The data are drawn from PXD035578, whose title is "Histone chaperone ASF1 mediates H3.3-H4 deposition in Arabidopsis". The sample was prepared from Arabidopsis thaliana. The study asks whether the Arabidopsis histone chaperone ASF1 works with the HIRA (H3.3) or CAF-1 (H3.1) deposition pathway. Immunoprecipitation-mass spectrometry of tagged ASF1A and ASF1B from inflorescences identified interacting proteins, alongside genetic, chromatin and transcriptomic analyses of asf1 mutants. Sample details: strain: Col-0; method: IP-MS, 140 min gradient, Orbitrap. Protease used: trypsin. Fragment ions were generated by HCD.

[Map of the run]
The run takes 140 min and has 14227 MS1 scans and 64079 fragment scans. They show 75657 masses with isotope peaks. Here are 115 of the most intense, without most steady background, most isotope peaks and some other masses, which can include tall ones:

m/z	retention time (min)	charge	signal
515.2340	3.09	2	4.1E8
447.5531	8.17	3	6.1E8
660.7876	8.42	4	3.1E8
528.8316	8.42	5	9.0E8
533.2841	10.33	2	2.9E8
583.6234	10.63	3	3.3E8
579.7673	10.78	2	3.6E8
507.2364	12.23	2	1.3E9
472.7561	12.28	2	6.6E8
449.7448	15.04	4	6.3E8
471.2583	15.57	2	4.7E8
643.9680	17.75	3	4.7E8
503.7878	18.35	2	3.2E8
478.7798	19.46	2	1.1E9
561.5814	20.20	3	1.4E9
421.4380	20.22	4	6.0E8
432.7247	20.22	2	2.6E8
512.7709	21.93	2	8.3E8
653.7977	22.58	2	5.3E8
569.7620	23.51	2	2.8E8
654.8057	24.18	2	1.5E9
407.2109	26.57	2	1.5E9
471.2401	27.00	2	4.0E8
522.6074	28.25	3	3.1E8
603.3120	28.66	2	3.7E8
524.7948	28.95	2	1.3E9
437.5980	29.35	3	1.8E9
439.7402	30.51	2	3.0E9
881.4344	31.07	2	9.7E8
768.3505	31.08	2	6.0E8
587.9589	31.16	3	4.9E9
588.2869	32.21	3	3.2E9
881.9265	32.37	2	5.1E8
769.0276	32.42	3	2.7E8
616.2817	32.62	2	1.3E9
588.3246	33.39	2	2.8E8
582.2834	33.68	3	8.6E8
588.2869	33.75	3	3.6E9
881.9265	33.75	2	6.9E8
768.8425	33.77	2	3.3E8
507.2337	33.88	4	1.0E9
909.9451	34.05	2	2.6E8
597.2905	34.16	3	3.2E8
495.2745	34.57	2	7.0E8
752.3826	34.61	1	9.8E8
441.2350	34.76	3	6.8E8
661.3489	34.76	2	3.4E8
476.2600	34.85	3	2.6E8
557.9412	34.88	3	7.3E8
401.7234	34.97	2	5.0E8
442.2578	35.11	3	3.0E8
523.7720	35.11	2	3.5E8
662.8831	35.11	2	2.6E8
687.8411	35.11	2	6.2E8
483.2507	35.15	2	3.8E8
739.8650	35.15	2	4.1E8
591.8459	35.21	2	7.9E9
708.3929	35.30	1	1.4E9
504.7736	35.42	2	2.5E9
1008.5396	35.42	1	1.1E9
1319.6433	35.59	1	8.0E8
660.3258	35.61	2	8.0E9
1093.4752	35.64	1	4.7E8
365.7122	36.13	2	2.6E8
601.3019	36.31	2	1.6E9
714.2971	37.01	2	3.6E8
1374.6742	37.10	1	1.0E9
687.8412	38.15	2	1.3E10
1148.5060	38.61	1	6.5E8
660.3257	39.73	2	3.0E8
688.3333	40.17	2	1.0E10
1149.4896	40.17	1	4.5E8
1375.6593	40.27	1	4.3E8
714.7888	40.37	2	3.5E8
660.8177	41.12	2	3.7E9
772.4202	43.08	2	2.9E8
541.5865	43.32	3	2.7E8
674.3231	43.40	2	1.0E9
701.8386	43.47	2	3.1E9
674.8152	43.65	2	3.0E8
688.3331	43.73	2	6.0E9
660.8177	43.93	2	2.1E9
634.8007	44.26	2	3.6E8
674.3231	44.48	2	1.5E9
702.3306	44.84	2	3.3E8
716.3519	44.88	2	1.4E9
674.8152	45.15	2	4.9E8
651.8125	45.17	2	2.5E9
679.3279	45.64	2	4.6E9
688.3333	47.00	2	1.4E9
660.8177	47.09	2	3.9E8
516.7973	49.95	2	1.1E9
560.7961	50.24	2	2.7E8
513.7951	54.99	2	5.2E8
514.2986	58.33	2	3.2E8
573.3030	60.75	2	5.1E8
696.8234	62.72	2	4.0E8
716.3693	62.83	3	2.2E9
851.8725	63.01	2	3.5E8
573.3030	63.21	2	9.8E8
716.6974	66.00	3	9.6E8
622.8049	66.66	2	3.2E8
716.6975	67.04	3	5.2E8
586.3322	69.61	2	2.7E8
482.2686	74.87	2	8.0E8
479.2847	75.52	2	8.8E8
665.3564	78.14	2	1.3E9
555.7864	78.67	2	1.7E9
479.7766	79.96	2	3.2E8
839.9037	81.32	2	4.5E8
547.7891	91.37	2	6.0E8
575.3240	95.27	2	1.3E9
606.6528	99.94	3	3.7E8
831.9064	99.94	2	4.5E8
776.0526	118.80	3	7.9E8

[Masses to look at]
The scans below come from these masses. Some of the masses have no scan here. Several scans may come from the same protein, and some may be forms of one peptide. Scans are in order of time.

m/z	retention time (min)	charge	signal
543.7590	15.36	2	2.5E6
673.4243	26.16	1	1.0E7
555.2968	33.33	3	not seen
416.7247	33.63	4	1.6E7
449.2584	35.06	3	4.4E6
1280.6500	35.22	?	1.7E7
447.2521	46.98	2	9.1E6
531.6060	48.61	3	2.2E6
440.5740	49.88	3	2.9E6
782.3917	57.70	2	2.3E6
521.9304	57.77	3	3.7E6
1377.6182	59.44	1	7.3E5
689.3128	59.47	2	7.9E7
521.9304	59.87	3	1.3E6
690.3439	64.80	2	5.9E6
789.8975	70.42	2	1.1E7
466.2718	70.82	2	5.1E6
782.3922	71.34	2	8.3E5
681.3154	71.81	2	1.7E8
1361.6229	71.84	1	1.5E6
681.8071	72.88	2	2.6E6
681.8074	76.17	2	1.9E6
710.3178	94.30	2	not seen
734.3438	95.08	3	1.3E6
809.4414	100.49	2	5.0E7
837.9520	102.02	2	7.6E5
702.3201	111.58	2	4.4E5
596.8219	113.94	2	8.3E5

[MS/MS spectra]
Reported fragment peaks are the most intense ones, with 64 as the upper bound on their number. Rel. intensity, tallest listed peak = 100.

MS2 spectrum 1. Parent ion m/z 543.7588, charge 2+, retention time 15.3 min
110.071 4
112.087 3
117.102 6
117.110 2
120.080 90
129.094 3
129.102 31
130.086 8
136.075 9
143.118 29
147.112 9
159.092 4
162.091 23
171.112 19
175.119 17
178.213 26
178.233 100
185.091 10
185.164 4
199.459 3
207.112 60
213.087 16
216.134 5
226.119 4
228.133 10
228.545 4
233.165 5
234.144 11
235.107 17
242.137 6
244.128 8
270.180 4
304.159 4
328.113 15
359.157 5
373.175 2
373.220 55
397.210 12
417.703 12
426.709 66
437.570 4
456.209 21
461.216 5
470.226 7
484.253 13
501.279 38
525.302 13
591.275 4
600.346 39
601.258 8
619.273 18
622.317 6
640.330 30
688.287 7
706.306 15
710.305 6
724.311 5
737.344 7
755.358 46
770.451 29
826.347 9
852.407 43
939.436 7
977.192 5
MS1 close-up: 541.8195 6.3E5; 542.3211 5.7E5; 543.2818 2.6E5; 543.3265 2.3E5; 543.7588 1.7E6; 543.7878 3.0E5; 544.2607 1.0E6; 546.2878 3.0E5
Annotation: 147.112 -> y1+ +K; 234.144 -> y2+ +S; 397.210 -> y3+ +Y; 525.302 -> y4+ +K; 640.330 -> y5+ +D; 755.358 -> y6+ +D; 852.407 -> y7+ +P; 426.709 -> y7++; 939.436 -> y8+ +S; 470.226 -> y8++; 235.107 -> b2+ +FS; 129.102 -> y1-H2O+; 130.086 -> y1-NH3+; 216.134 -> y2-H2O+; 622.317 -> y5-H2O+; 737.344 -> y6-H2O+; 417.703 -> y7-H2O++; 461.216 -> y8-H2O++; 207.112 -> a2+; 185.091 -> internal-SP; 213.087 -> internal-PD; 244.128 -> internal-DK; 328.113 -> internal-PDD; 359.157 -> internal-DDK; 456.209 -> internal-PDDK; 619.273 -> internal-PDDKY; 706.306 -> internal-PDDKYS; 120.080 -> imm F; 136.075 -> imm Y
ID: FSPDDKYSK (prob. 99%)

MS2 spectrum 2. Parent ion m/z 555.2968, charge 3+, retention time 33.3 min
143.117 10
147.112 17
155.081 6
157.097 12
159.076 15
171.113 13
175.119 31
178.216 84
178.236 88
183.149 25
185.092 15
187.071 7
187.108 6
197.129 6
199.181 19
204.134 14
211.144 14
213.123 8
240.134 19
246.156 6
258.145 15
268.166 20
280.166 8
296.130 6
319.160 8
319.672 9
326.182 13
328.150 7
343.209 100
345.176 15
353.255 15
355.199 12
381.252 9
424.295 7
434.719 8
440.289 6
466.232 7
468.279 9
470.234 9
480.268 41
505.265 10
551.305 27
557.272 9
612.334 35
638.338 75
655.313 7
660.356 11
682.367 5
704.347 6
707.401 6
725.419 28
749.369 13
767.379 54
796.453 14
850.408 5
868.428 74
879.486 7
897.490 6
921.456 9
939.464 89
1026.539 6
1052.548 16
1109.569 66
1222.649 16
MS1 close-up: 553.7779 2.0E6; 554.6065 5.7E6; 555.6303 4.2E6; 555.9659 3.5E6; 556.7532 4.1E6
Annotation: 175.119 -> y1+ +R; 246.156 -> y2+ +A; 343.209 -> y3+ +P; 480.268 -> y4+ +H; 551.305 -> y5+ +A; 638.338 -> y6+ +S; 319.672 -> y6++; 767.379 -> y7+ +E; 868.428 -> y8+ +T; 434.719 -> y8++; 939.464 -> y9+ +A; 470.234 -> y9++; 1052.548 -> y10+ +L; 1109.569 -> y11+ +G; 1222.649 -> y12+ +L; 660.356 -> y13++ +P; 258.145 -> b2+ +KE; 345.176 -> b3+ +S; 612.334 -> b6+ +PLG; 725.419 -> b7+ +L; 796.453 -> b8+ +A; 1026.539 -> b10+ +TE; 326.182 -> y3-NH3+; 749.369 -> y7-H2O+; 850.408 -> y8-H2O+; 921.456 -> y9-H2O+; 240.134 -> b2-H2O+; 328.150 -> b3-NH3+; 707.401 -> b7-H2O+; 879.486 -> b9-H2O+; 505.265 -> b10-NH3++; 143.117 -> internal-LG-CO; 157.097 -> internal-SP-CO; 159.076 -> internal-SA; 171.113 -> internal-LG; 183.149 -> internal-PL-CO; 185.092 -> internal-SP; 211.144 -> internal-PL; 268.166 -> internal-PLG; 355.199 -> internal-SPLG; 381.252 -> internal-PLGL
ID: KESPLGLATESAHPAR (prob. 99%)

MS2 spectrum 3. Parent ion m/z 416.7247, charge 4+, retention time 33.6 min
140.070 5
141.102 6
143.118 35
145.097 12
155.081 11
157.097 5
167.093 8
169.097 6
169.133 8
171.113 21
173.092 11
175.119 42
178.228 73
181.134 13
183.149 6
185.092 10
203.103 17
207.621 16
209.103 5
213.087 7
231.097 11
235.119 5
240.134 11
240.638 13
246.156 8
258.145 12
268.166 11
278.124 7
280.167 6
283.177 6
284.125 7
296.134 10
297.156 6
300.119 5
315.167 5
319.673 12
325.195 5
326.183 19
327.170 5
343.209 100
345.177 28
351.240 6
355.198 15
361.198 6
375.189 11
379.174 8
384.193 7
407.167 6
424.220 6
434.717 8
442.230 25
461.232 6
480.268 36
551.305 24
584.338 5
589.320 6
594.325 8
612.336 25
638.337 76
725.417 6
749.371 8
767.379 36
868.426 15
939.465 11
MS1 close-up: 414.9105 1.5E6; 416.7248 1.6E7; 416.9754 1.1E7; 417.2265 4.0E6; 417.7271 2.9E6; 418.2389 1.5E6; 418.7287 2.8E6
The same neutral mass as scan 2, at another charge and at about the same time. Shared peaks include scan 2's y4+, y5+, y6+, y6++, y7+, y8+, y8++ and y9+.
Annotation: 175.119 -> y1+ +R; 246.156 -> y2+ +A; 343.209 -> y3+ +P; 480.268 -> y4+ +H; 240.638 -> y4++; 551.305 -> y5+ +A; 638.337 -> y6+ +S; 319.673 -> y6++; 767.379 -> y7+ +E; 384.193 -> y7++; 868.426 -> y8+ +T; 434.717 -> y8++; 939.465 -> y9+ +A; 258.145 -> b2+ +KE; 345.177 -> b3+ +S; 173.092 -> b3++; 442.230 -> b4+ +P; 612.336 -> b6+ +LG; 725.417 -> b7+ +L; 326.183 -> y3-NH3+; 749.371 -> y7-H2O+; 375.189 -> y7-H2O++; 461.232 -> y9-H2O++; 240.134 -> b2-H2O+; 327.170 -> b3-H2O+; 424.220 -> b4-H2O+; 594.325 -> b6-H2O+; 584.338 -> a6+; 141.102 -> internal-PA-CO; 143.118 -> internal-LG-CO; 157.097 -> internal-SP-CO; 169.097 -> internal-PA; 171.113 -> internal-LG; 185.092 -> internal-SP; 203.103 -> internal-TE-CO; 209.103 -> internal-AH; 213.087 -> internal-TE-H2O; 231.097 -> internal-TE; 235.119 -> internal-HP; 268.166 -> internal-PLG; 278.124 -> internal-SAH-H2O; 296.134 -> internal-SAH; 355.198 -> internal-SPLG
ID: KESPLGLATESAHPAR (prob. 99%)

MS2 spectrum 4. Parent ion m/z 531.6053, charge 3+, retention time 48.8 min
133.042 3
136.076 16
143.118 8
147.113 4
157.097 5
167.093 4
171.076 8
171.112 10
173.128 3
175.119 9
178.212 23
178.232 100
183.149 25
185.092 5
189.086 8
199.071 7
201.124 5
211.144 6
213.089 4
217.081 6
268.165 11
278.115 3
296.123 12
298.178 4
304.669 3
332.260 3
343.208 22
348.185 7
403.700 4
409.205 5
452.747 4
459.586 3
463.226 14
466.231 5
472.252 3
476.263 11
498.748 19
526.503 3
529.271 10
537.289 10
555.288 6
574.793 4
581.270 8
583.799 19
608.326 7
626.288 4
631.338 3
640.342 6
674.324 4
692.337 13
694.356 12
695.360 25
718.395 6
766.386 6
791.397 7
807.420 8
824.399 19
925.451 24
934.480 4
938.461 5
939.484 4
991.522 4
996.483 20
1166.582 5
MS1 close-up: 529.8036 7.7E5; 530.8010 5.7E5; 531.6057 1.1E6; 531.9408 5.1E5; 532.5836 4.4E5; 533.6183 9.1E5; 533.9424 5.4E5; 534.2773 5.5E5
Annotation: 175.119 -> y1+ +R; 343.208 -> y3+ +PA; 537.289 -> y4+ +H(cam); 608.326 -> y5+ +A; 304.669 -> y5++; 695.360 -> y6+ +S; 348.185 -> y6++; 824.399 -> y7+ +E; 925.451 -> y8+ +T; 463.226 -> y8++; 996.483 -> y9+ +A; 498.748 -> y9++; 555.288 -> y10++ +L; 1166.582 -> y11+ +G; 583.799 -> y11++; 640.342 -> y12++ +L; 217.081 -> b2+ +ES; 674.324 -> b13++; 403.700 -> y7-H2O++; 574.793 -> y11-H2O++; 631.338 -> y12-H2O++; 199.071 -> b2-H2O+; 296.123 -> b3-H2O+; 409.205 -> b4-H2O+; 466.231 -> b5-H2O+; 189.086 -> a2+; 143.118 -> internal-LG-CO; 157.097 -> internal-SP-CO; 171.112 -> internal-LG; 183.149 -> internal-PL-CO; 185.092 -> internal-SP; 211.144 -> internal-PL; 268.165 -> internal-PLG; 298.178 -> internal-SPL
ID: ESPLGLATESAH(cam)PAR (prob. 90%)

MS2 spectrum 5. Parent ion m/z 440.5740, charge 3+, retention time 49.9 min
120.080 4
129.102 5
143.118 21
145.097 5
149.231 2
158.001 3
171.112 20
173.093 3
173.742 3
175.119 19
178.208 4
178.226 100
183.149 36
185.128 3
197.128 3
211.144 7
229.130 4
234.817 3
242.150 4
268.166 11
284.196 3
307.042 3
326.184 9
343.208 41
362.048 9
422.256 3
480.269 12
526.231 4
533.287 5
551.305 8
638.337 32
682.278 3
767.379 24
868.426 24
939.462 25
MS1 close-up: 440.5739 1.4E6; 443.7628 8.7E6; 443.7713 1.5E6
Compared with scan 4, this peptide measures about 273.09 Da lighter. Shared peaks include that scan's y1+ and y3+. Moved by the same mass: scan 4's y7+ to 551.305 (y5+ here).
Annotation: 175.119 -> y1+ +R; 343.208 -> y3+ +PA; 480.269 -> y4+ +H; 551.305 -> y5+ +A; 638.337 -> y6+ +S; 767.379 -> y7+ +E; 868.426 -> y8+ +T; 939.462 -> y9+ +A; 211.144 -> b2+ +PL; 268.166 -> b3+ +G; 229.130 -> y2-NH3+; 326.184 -> y3-NH3+; 183.149 -> a2+; 143.118 -> internal-LG-CO; 145.097 -> internal-AT-CO; 171.112 -> internal-LG; 173.093 -> internal-AT; 185.128 -> internal-LA; 242.150 -> internal-GLA; 284.196 -> internal-LGL
ID: PLGLATESAHPAR (prob. 99%)

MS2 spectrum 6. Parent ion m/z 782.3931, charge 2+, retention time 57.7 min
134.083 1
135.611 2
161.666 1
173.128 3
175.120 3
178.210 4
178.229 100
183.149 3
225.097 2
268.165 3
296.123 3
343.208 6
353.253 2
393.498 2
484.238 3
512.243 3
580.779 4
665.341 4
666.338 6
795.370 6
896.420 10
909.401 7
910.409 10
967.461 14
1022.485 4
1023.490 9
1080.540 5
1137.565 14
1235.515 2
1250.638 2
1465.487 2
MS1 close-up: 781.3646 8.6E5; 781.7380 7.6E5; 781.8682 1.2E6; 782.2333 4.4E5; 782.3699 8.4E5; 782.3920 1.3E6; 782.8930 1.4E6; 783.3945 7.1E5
Compared with scan 4, the neutral mass is about 29.02 Da lighter. The peaks in common include that scan's y1+ and y3+. Shifted by that mass: scan 4's y6+ to 666.338, y7+ to 795.370, y8+ to 896.420, y9+ to 967.461, y11+ to 1137.565.
Annotation: 175.120 -> y1+ +R; 343.208 -> y3+ +PA; 666.338 -> y6+ +S(fo)AH; 795.370 -> y7+ +E; 896.420 -> y8+ +T; 967.461 -> y9+ +A; 1080.540 -> y10+ +L; 1137.565 -> y11+ +G; 1250.638 -> y12+ +L; 484.238 -> b5+; 665.341 -> y13-H2O++; 296.123 -> b3-H2O+; 268.165 -> internal-PLG
ID: ESPLGLATES(fo)AHPAR (prob. 85%); alternatively another sequence or form (prob. 15%)

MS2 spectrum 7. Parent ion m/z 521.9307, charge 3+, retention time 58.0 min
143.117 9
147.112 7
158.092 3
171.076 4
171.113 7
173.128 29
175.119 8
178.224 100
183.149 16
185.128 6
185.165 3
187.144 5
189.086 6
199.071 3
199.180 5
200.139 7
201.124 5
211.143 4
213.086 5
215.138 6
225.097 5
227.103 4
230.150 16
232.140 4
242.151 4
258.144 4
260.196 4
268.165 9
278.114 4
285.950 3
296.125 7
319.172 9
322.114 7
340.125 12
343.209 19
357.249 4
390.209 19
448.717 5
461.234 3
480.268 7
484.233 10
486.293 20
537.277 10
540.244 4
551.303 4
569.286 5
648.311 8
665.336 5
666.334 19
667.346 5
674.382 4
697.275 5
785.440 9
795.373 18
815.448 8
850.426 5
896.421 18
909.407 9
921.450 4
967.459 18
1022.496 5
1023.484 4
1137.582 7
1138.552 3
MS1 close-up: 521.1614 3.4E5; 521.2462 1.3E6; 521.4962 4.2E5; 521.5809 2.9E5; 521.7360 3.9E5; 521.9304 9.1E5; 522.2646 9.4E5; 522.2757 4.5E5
Same neutral mass as scan 6, in a different charge state and at about the same time. Shared peaks include that scan's y1+, y3+, y6+, y7+, y8+ and y9+.
Annotation: 175.119 -> y1+ +R; 343.209 -> y3+ +PA; 480.268 -> y4+ +H; 551.303 -> y5+ +A; 666.334 -> y6+ +S(fo); 795.373 -> y7+ +E; 896.421 -> y8+ +T; 448.717 -> y8++; 967.459 -> y9+ +A; 569.286 -> y11++ +GL; 158.092 -> y1-NH3+; 199.071 -> b2-H2O+; 296.125 -> b3-H2O+; 189.086 -> a2+; 242.151 -> internal-GLA; 268.165 -> internal-PLG
ID: ESPLGLATES(fo)AHPAR (prob. 90%)

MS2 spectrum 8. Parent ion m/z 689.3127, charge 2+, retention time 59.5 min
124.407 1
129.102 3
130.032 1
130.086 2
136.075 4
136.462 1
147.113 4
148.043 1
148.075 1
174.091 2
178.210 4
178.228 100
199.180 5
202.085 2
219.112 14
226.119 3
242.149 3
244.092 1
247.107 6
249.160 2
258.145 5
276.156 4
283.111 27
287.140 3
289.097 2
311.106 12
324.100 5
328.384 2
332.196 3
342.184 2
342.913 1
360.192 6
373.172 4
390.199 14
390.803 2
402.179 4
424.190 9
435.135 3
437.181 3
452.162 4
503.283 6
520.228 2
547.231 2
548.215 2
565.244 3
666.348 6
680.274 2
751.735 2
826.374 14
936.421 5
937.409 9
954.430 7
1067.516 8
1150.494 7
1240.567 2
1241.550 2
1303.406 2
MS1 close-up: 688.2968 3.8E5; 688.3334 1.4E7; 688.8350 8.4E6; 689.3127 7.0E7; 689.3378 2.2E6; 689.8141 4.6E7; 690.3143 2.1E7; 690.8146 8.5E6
Annotation: 147.113 -> y1+ +K; 276.156 -> y2+ +E; 390.199 -> y3+ +N; 503.283 -> y4+ +I; 666.348 -> y5+ +Y; 826.374 -> y6+ +C(cam); 954.430 -> y7+ +Q; 1067.516 -> y8+ +L; 311.106 -> b2+ +M(ox)Y; 424.190 -> b3+ +L; 129.102 -> y1-H2O+; 130.086 -> y1-NH3+; 258.145 -> y2-H2O+; 373.172 -> y3-NH3+; 936.421 -> y7-H2O+; 937.409 -> y7-NH3+; 247.107 -> b2-CH4SO+; 360.192 -> b3-CH4SO+; 283.111 -> a2+; 402.179 -> internal-LQC(cam); 452.162 -> internal-QC(cam)Y; 565.244 -> internal-YLQC(cam); 136.075 -> imm Y
ID: M(ox)YLQC(cam)YINEK (prob. 99%)

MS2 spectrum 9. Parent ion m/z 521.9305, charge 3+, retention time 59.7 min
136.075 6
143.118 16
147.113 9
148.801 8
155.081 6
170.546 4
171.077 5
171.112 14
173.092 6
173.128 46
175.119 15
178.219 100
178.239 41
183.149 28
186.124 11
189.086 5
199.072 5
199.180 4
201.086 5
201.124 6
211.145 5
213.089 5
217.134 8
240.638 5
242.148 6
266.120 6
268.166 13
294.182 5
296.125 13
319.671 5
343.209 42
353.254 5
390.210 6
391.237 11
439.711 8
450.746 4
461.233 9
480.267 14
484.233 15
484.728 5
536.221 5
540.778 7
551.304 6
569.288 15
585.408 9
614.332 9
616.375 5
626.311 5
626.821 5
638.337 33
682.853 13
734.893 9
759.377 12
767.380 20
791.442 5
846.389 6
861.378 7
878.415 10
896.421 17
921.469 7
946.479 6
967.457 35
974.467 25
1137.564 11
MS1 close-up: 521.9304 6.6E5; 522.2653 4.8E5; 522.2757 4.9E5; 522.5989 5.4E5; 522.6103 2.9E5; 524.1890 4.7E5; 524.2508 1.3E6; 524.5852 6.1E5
Same precursor as scan 7, but 2 min later. A modification may sit on another residue here, which would move the fragments between the two sites. Shared peaks include scan 7's y1+, y3+, y4+, y5+, y8+, y9+ and y11++.
Annotation: 175.119 -> y1+ +R; 343.209 -> y3+ +PA; 480.267 -> y4+ +H; 240.638 -> y4++; 551.304 -> y5+ +A; 638.337 -> y6+ +S; 319.671 -> y6++; 767.380 -> y7+ +E; 896.421 -> y8+ +T(fo); 967.457 -> y9+ +A; 540.778 -> y10++ +L; 1137.564 -> y11+ +G; 569.288 -> y11++; 878.415 -> y8-H2O+; 439.711 -> y8-H2O++; 199.072 -> b2-H2O+; 296.125 -> b3-H2O+; 189.086 -> a2+; 242.148 -> internal-GLA; 268.166 -> internal-PLG
ID: ESPLGLAT(fo)ESAHPAR (prob. 90%)

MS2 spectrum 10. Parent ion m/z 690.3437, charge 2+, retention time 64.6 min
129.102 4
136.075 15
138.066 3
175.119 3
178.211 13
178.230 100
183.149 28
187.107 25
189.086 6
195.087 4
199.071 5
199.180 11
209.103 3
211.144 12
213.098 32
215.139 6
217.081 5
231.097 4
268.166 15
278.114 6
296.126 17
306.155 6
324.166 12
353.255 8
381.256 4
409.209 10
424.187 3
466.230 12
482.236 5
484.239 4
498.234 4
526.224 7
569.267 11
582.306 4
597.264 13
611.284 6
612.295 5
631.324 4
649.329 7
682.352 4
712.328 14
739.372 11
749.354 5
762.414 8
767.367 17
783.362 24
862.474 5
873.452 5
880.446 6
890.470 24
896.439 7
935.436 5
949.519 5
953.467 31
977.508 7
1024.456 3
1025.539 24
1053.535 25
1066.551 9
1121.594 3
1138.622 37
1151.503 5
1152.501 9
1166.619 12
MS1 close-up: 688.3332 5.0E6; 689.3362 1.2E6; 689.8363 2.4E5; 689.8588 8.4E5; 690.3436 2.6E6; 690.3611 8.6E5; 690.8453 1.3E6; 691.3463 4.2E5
Against scan 4, the neutral mass is about 213.12 Da lighter. The peaks in common include scan 4's b2+. Shifted by that mass: that scan's y4+ to 324.166 (y3+ here), y6+ to 482.236 (y5+ here), y7+ to 611.284 (y6+ here), y8+ to 712.328 (y7+ here), y9+ to 783.362 (y8+ here).
Annotation: 187.107 -> y2+ +PA; 324.166 -> y3+ +H; 482.236 -> y5+ +SA; 611.284 -> y6+ +E; 712.328 -> y7+ +T; 783.362 -> y8+ +A; 896.439 -> y9+ +L; 953.467 -> y10+ +G; 1066.551 -> y11+ +L; 582.306 -> y12++ +P; 217.081 -> b2+ +ES; 484.239 -> b5+ +PLG; 306.155 -> y3-H2O+; 199.071 -> b2-H2O+; 296.126 -> b3-H2O+; 409.209 -> b4-H2O+; 466.230 -> b5-H2O+; 880.446 -> b9-H2O+; 189.086 -> a2+; 268.166 -> internal-PLG
ID: ESPLGLATESAHPA (prob. 99%)

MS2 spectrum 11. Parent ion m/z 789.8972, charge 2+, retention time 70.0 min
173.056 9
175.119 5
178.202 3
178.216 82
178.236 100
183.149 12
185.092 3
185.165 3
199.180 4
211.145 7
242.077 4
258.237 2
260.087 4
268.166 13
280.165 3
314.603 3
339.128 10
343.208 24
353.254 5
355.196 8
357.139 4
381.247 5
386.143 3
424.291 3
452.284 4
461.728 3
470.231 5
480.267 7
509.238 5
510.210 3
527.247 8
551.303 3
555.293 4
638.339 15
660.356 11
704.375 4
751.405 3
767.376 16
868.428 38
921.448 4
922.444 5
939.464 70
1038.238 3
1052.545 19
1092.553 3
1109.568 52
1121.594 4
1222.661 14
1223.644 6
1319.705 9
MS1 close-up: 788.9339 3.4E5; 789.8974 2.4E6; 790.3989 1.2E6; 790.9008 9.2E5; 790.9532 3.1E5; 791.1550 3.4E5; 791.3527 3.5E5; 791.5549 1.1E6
Compared with scan 7, this peptide measures about 15.01 Da heavier. The peaks in common include that scan's y1+, y3+, y4+ and y5+.
Annotation: 175.119 -> y1+ +R; 343.208 -> y3+ +PA; 480.267 -> y4+ +H; 551.303 -> y5+ +A; 638.339 -> y6+ +S; 767.376 -> y7+ +E; 868.428 -> y8+ +T; 939.464 -> y9+ +A; 1052.545 -> y10+ +L; 1109.568 -> y11+ +G; 555.293 -> y11++; 1222.661 -> y12+ +L; 1319.705 -> y13+ +P; 660.356 -> y13++; 173.056 -> b1+ +(carb)-E; 260.087 -> b2+ +S; 357.139 -> b3+ +P; 470.231 -> b4+ +L; 527.247 -> b5+ +G; 921.448 -> y9-H2O+; 922.444 -> y9-NH3+; 461.728 -> y9-NH3++; 1092.553 -> y11-NH3+; 242.077 -> b2-H2O+; 339.128 -> b3-H2O+; 509.238 -> b5-H2O+; 183.149 -> internal-PL-CO; 185.092 -> internal-SP; 211.145 -> internal-PL; 268.166 -> internal-PLG; 355.196 -> internal-SPLG; 381.247 -> internal-PLGL; 452.284 -> internal-PLGLA
ID: (carb)-ESPLGLATESAHPAR (prob. 85%); alternatively another sequence or form (prob. 15%)

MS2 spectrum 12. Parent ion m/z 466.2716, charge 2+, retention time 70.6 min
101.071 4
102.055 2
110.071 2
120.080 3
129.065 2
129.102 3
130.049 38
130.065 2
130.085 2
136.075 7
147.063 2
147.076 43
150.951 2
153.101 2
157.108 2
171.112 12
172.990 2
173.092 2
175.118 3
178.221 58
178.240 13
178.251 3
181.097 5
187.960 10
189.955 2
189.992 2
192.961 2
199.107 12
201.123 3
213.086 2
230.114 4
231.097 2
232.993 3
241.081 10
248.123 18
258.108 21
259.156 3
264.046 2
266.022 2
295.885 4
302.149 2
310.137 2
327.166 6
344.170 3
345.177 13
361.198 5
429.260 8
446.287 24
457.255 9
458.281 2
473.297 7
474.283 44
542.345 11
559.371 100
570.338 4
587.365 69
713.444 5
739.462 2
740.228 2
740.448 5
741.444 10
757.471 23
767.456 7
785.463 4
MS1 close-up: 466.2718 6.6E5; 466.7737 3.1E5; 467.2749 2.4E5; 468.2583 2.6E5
Annotation: 147.076 -> y1+ +Q; 248.123 -> y2+ +T; 345.177 -> y3+ +P; 361.198 -> b3+ +RFG; 474.283 -> b4+ +L; 587.365 -> b5+ +L; 785.463 -> b7+ +PT; 129.065 -> y1-H2O+; 130.049 -> y1-NH3+; 230.114 -> y2-H2O+; 231.097 -> y2-NH3+; 327.166 -> y3-H2O+; 344.170 -> b3-NH3+; 457.255 -> b4-NH3+; 570.338 -> b5-NH3+; 767.456 -> b7-H2O+; 446.287 -> a4+; 559.371 -> a5+; 757.471 -> a7+; 101.071 -> imm Q; 120.080 -> imm F
ID: RFGLLPTQ (prob. 99%)

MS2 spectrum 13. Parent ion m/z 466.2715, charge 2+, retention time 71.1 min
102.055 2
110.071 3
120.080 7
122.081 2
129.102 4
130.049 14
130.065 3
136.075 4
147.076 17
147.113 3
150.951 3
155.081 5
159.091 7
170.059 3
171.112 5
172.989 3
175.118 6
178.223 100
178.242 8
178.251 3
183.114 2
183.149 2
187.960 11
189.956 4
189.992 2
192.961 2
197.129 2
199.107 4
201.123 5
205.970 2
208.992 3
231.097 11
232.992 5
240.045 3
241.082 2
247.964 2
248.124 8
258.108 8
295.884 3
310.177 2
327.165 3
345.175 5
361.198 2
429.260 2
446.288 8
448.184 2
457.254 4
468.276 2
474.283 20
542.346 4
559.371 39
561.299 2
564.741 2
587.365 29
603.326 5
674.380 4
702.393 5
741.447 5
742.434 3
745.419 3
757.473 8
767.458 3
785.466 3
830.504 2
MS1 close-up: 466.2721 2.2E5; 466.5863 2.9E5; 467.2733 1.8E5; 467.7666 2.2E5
The same precursor as scan 12 and at about the same time. The peaks in common include scan 12's b3+, b4+, b5+, b7+, y1+, y2+ and y3+.
Annotation: 147.076 -> y1+ +Q; 248.124 -> y2+ +T; 345.175 -> y3+ +P; 361.198 -> b3+ +RFG; 474.283 -> b4+ +L; 587.365 -> b5+ +L; 785.466 -> b7+ +PT; 130.049 -> y1-NH3+; 231.097 -> y2-NH3+; 327.165 -> y3-H2O+; 457.254 -> b4-NH3+; 767.458 -> b7-H2O+; 446.288 -> a4+; 559.371 -> a5+; 757.473 -> a7+; 120.080 -> imm F
ID: RFGLLPTQ (prob. 99%)

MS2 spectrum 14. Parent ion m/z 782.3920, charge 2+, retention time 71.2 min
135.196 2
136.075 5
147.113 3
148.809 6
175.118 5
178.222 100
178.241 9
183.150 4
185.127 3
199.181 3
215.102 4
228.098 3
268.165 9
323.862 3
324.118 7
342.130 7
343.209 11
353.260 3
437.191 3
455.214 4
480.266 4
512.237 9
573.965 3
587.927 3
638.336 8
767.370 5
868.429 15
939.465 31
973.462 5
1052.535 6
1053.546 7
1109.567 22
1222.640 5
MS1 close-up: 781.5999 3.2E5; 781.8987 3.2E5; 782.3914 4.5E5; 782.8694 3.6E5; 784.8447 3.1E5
The same neutral mass as scan 9, in a different charge state, but 11 min later. A modification may sit on another residue here, which would move the fragments between the two sites. Recurring here: that scan's y1+, y3+, y4+, y6+ and y7+.
Annotation: 175.118 -> y1+ +R; 343.209 -> y3+ +PA; 480.266 -> y4+ +H; 638.336 -> y6+ +SA; 767.370 -> y7+ +E; 868.429 -> y8+ +T; 939.465 -> y9+ +A; 1052.535 -> y10+ +L; 1109.567 -> y11+ +G; 1222.640 -> y12+ +L; 342.130 -> b3+ +(fo)-ESP; 455.214 -> b4+ +L; 512.237 -> b5+ +G; 324.118 -> b3-H2O+; 185.127 -> internal-LA; 268.165 -> internal-PLG; 1053.546 -> y10+ isotope
ID: (fo)-ESPLGLATESAHPAR (prob. 50%); alternatively ES(fo)PLGLATESAHPAR (prob. 35%)
These differ only in where the modification sits.

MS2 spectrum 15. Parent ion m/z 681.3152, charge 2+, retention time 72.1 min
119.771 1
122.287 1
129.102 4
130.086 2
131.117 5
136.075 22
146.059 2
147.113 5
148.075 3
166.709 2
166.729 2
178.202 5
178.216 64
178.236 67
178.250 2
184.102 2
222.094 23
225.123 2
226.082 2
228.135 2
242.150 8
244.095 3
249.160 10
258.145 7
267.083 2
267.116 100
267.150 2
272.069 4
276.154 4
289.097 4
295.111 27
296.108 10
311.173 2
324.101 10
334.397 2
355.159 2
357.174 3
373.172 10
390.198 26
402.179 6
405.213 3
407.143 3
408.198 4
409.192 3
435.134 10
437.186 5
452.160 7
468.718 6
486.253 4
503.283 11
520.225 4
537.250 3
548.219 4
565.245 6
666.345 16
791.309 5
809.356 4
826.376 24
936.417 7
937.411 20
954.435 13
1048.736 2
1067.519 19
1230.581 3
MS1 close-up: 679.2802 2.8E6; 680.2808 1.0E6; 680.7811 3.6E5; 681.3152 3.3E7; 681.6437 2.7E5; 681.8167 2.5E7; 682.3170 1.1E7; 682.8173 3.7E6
Compared with scan 8, the neutral mass is about 15.99 Da lighter. Shared peaks include that scan's y1+, y2+, y3+, y4+, y5+, y6+, y7+ and y8+. Moved by the same mass: scan 8's b2+ to 295.111, b3+ to 408.198.
Annotation: 147.113 -> y1+ +K; 276.154 -> y2+ +E; 390.198 -> y3+ +N; 503.283 -> y4+ +I; 666.345 -> y5+ +Y; 826.376 -> y6+ +C(cam); 954.435 -> y7+ +Q; 1067.519 -> y8+ +L; 1230.581 -> y9+ +Y; 295.111 -> b2+ +MY; 408.198 -> b3+ +L; 129.102 -> y1-H2O+; 130.086 -> y1-NH3+; 258.145 -> y2-H2O+; 373.172 -> y3-NH3+; 486.253 -> y4-NH3+; 809.356 -> y6-NH3+; 936.417 -> y7-H2O+; 937.411 -> y7-NH3+; 468.718 -> y7-H2O++; 267.116 -> a2+; 226.082 -> internal-NE-H2O; 228.135 -> internal-IN; 242.150 -> internal-LQ; 244.095 -> internal-NE; 289.097 -> internal-QC(cam); 296.108 -> internal-C(cam)Y-CO; 324.101 -> internal-C(cam)Y; 402.179 -> internal-LQC(cam); 405.213 -> internal-YLQ; 437.186 -> internal-C(cam)YI; 452.160 -> internal-QC(cam)Y; 565.245 -> internal-YLQC(cam); 136.075 -> imm Y
ID: MYLQC(cam)YINEK (prob. 99%)

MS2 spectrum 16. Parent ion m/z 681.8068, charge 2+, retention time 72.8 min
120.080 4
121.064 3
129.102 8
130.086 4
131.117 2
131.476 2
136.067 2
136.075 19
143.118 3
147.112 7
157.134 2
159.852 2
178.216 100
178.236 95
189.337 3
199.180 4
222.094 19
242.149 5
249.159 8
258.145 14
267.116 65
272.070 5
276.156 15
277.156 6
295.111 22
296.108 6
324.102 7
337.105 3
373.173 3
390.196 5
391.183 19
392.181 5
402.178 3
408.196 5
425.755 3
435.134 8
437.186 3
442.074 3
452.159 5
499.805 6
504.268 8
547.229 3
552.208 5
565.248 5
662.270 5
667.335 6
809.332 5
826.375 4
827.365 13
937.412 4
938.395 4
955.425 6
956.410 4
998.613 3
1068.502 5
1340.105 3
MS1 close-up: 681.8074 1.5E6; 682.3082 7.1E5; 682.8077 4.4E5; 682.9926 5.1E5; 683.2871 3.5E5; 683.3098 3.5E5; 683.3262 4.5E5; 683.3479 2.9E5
Relative to scan 15, the neutral mass is about 0.98 Da heavier. Recurring here: that scan's b2+, b3+, y1+ and y2+. Moved by the same mass: scan 15's y3+ to 391.183, y4+ to 504.268, y5+ to 667.335, y6+ to 827.365, y7+ to 955.425.
Annotation: 147.112 -> y1+ +K; 276.156 -> y2+ +E; 391.183 -> y3+ +N(deam); 504.268 -> y4+ +I; 667.335 -> y5+ +Y; 827.365 -> y6+ +C(cam); 955.425 -> y7+ +Q; 1068.502 -> y8+ +L; 295.111 -> b2+ +MY; 408.196 -> b3+ +L; 129.102 -> y1-H2O+; 130.086 -> y1-NH3+; 258.145 -> y2-H2O+; 373.173 -> y3-H2O+; 937.412 -> y7-H2O+; 938.395 -> y7-NH3+; 267.116 -> a2+; 392.181 -> internal-YIN(deam); 402.178 -> internal-LQC(cam); 437.186 -> internal-C(cam)YI; 452.159 -> internal-QC(cam)Y; 565.248 -> internal-YLQC(cam); 136.075 -> imm Y
ID: MYLQC(cam)YIN(deam)EK (prob. 99%)

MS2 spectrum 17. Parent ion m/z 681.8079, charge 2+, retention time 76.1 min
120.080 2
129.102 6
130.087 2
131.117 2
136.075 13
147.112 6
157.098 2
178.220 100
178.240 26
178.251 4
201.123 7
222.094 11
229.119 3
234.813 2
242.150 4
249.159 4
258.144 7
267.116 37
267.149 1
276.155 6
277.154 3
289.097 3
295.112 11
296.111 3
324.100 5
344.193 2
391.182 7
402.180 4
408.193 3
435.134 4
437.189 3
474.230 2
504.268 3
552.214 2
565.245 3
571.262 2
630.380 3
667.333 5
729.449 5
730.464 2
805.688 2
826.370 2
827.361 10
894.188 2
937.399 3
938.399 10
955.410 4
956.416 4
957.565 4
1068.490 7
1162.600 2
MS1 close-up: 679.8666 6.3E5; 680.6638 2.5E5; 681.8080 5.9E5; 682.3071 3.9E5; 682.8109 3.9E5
Same precursor as scan 16, but 3 min later. The peaks in common include scan 16's y1+, y2+, y3+, y4+, y5+, y6+, y7+ and y8+.
Annotation: 147.112 -> y1+ +K; 276.155 -> y2+ +E; 391.182 -> y3+ +N(deam); 504.268 -> y4+ +I; 667.333 -> y5+ +Y; 827.361 -> y6+ +C(cam); 955.410 -> y7+ +Q; 1068.490 -> y8+ +L; 295.112 -> b2+ +MY; 408.193 -> b3+ +L; 129.102 -> y1-H2O+; 130.087 -> y1-NH3+; 258.144 -> y2-H2O+; 937.399 -> y7-H2O+; 938.399 -> y7-NH3+; 267.116 -> a2+; 402.180 -> internal-LQC(cam); 552.214 -> internal-C(cam)YIN(deam); 565.245 -> internal-YLQC(cam); 136.075 -> imm Y; 956.416 -> y7+ isotope
ID: MYLQC(cam)YIN(deam)EK (prob. 99%)

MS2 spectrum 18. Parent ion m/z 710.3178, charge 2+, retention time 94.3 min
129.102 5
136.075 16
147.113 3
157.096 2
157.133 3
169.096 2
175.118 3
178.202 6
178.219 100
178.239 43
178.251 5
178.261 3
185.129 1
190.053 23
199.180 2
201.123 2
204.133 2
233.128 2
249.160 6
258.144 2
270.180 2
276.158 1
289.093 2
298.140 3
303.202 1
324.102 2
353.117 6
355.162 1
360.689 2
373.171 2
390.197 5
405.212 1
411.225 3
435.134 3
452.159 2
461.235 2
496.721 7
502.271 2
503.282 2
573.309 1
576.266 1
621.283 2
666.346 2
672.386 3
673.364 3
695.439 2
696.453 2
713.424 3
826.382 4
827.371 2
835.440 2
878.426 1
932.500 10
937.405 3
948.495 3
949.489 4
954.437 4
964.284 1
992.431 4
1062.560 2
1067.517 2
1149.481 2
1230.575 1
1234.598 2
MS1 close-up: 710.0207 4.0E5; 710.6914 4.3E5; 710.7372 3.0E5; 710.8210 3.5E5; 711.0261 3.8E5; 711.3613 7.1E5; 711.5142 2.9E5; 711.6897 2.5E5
Relative to scan 8, the neutral mass is about 42.01 Da heavier. The peaks in common include that scan's y1+, y2+, y3+, y4+, y5+, y6+, y7+ and y8+. Moved by the same mass: scan 8's b2+ to 353.117.
Annotation: 147.113 -> y1+ +K; 276.158 -> y2+ +E; 390.197 -> y3+ +N; 503.282 -> y4+ +I; 666.346 -> y5+ +Y; 826.382 -> y6+ +C(cam); 954.437 -> y7+ +Q; 1067.517 -> y8+ +L; 1230.575 -> y9+ +Y; 190.053 -> b1+ +(ac)-M(ox); 353.117 -> b2+ +Y; 129.102 -> y1-H2O+; 258.144 -> y2-H2O+; 373.171 -> y3-NH3+; 937.405 -> y7-NH3+; 405.212 -> internal-YLQ; 452.159 -> internal-QC(cam)Y; 136.075 -> imm Y
ID: (ac)-M(ox)YLQC(cam)YINEK (prob. 99%)

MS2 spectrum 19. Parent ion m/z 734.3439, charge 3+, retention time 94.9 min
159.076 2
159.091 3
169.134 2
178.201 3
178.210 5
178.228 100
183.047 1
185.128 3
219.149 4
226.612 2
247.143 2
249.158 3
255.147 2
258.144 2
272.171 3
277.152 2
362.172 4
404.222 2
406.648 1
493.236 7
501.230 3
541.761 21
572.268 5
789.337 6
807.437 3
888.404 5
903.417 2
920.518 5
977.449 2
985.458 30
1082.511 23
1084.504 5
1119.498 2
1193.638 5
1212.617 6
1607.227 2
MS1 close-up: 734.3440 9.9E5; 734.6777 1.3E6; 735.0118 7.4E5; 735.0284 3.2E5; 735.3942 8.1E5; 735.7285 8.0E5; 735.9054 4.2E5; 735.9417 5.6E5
Annotation: no assignments
ID: unassigned

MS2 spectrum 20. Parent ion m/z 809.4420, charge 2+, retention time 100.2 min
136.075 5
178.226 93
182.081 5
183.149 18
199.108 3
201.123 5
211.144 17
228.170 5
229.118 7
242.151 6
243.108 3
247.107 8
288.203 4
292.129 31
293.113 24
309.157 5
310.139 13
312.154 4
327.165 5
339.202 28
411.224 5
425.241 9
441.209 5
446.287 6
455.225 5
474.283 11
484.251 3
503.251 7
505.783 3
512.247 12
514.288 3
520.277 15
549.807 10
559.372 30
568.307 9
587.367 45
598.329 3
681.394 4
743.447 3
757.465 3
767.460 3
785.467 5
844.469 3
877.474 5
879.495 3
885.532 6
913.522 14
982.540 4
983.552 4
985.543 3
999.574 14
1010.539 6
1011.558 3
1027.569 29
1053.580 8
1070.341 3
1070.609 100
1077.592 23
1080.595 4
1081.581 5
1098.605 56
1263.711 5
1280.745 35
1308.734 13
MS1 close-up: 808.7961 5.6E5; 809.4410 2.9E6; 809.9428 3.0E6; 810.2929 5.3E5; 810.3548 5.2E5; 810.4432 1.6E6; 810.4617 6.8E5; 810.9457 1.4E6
Compared with scan 12, the neutral mass is about 686.34 Da heavier. Shared peaks include scan 12's b4+, b5+ and b7+.
Annotation: 182.081 -> y1+ +Y; 310.139 -> y2+ +Q; 520.277 -> y4+ +PL; 474.283 -> b4+; 587.367 -> b5+ +L; 785.467 -> b7+ +PT; 913.522 -> b8+ +Q; 1027.569 -> b9+ +N; 514.288 -> b9++; 1098.605 -> b10+ +A; 549.807 -> b10++; 598.329 -> b11++ +P; 1308.734 -> b12+ +L; 292.129 -> y2-H2O+; 293.113 -> y2-NH3+; 503.251 -> y4-NH3+; 767.460 -> b7-H2O+; 1010.539 -> b9-NH3+; 1080.595 -> b10-H2O+; 1081.581 -> b10-NH3+; 446.287 -> a4+; 559.372 -> a5+; 885.532 -> a8+; 999.574 -> a9+; 1070.609 -> a10+; 1280.745 -> a12+; 309.157 -> internal-PTQ-H2O; 327.165 -> internal-PTQ; 339.202 -> internal-PLQ; 441.209 -> internal-PTQN; 512.247 -> internal-PTQNA; 136.075 -> imm Y
ID: RFGLLPTQNAPLQY (prob. 99%)

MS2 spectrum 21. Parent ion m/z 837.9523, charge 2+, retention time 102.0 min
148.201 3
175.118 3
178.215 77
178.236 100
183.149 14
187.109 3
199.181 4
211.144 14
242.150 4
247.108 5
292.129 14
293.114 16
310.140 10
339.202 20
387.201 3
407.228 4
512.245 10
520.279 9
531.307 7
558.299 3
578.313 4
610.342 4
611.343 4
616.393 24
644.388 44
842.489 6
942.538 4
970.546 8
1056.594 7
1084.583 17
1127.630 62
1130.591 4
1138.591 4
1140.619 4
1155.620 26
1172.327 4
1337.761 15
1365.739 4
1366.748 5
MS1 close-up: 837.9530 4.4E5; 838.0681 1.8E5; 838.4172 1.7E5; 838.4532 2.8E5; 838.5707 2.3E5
Compared with scan 20, this peptide measures about 57.02 Da heavier. Recurring here: that scan's y2+ and y4+. Moved by the same mass: that scan's b4+ to 531.307, b5+ to 644.388, b7+ to 842.489, b8+ to 970.546, b9+ to 1084.583.
Annotation: 310.140 -> y2+ +QY; 520.279 -> y4+ +PL; 531.307 -> b4+; 644.388 -> b5+ +L; 842.489 -> b7+ +PT; 970.546 -> b8+ +Q; 1084.583 -> b9+ +N; 1155.620 -> b10+ +A; 578.313 -> b10++; 1365.739 -> b12+ +PL; 292.129 -> y2-H2O+; 293.114 -> y2-NH3+; 1138.591 -> b10-NH3+; 616.393 -> a5+; 1056.594 -> a9+; 1127.630 -> a10+; 1337.761 -> a12+; 339.202 -> internal-PLQ; 512.245 -> internal-PTQNA; 1366.748 -> b12+ isotope
ID: (cam)-RFGLLPTQNAPLQY (prob. 65%); alternatively another sequence or form (prob. 35%)

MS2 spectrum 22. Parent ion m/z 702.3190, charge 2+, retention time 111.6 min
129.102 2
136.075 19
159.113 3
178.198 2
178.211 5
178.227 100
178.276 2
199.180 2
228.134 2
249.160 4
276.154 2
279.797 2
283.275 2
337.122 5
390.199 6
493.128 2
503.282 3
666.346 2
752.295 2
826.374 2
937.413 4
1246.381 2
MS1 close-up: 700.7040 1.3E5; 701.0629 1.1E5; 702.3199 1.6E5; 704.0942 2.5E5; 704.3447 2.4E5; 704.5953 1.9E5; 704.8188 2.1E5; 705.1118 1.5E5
Against scan 18, this peptide measures about 16.00 Da lighter. Recurring here: scan 18's y2+, y3+, y4+, y5+ and y6+. Shifted by that mass: scan 18's b2+ to 337.122.
Annotation: 276.154 -> y2+ +EK; 390.199 -> y3+ +N; 503.282 -> y4+ +I; 666.346 -> y5+ +Y; 826.374 -> y6+ +C(cam); 337.122 -> b2+ +(ac)-MY; 129.102 -> y1-H2O+; 937.413 -> y7-NH3+; 136.075 -> imm Y
ID: (ac)-MYLQC(cam)YINEK (prob. 99%)

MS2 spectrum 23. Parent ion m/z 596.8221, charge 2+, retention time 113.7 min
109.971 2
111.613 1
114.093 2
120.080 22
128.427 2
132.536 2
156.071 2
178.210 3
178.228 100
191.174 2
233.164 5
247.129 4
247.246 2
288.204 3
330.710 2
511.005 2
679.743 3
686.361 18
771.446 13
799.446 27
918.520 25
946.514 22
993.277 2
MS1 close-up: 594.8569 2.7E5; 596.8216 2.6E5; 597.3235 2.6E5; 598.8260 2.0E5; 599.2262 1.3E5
Annotation: no assignments
ID: unidentified

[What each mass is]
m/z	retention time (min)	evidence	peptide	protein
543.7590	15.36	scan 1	FSPDDKYSK	At2g20490
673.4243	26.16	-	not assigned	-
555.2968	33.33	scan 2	KESPLGLATESAHPAR	At2g20490
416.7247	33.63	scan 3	KESPLGLATESAHPAR	At2g20490
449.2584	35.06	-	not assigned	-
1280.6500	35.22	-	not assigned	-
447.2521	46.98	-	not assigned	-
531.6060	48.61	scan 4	ESPLGLATESAH(cam)PAR	At2g20490
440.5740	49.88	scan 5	PLGLATESAHPAR	At2g20490
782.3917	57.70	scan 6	ESPLGLATES(fo)AHPAR	At2g20490
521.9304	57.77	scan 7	ESPLGLATES(fo)AHPAR	At2g20490
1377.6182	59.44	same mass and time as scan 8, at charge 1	M(ox)YLQC(cam)YINEK	At2g20490
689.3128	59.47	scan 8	M(ox)YLQC(cam)YINEK	At2g20490
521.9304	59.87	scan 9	ESPLGLAT(fo)ESAHPAR	At2g20490
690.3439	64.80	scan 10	ESPLGLATESAHPA	At2g20490
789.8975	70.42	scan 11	(carb)-ESPLGLATESAHPAR	At2g20490
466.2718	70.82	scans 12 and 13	RFGLLPTQ	At2g20490
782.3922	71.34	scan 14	(fo)-ESPLGLATESAHPAR (site uncertain)	At2g20490
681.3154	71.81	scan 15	MYLQC(cam)YINEK	At2g20490
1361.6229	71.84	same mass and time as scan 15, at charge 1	MYLQC(cam)YINEK	At2g20490
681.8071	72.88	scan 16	MYLQC(cam)YIN(deam)EK	At2g20490
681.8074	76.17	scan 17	MYLQC(cam)YIN(deam)EK	At2g20490
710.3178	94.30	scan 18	(ac)-M(ox)YLQC(cam)YINEK	At2g20490
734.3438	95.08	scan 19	not assigned	-
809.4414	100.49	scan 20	RFGLLPTQNAPLQY	At2g20490
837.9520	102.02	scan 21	(cam)-RFGLLPTQNAPLQY (uncertain)	At2g20490, if the peptide is right
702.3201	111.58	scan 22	(ac)-MYLQC(cam)YINEK	At2g20490
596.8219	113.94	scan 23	not assigned	-

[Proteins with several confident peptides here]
- Scans 1, 2, 3, 4, 5, 6, 7, 8, 9, 10, 11, 12, 13, 14, 15, 16, 17, 18, 20 and 22: 8 peptides of H/ACA ribonucleoprotein complex subunit 3-like protein (At2g20490, Q93XX8). These scans cover residues 1-10, 19-43 and 51-64 of its 64 residues. Scan 21 may belong here too.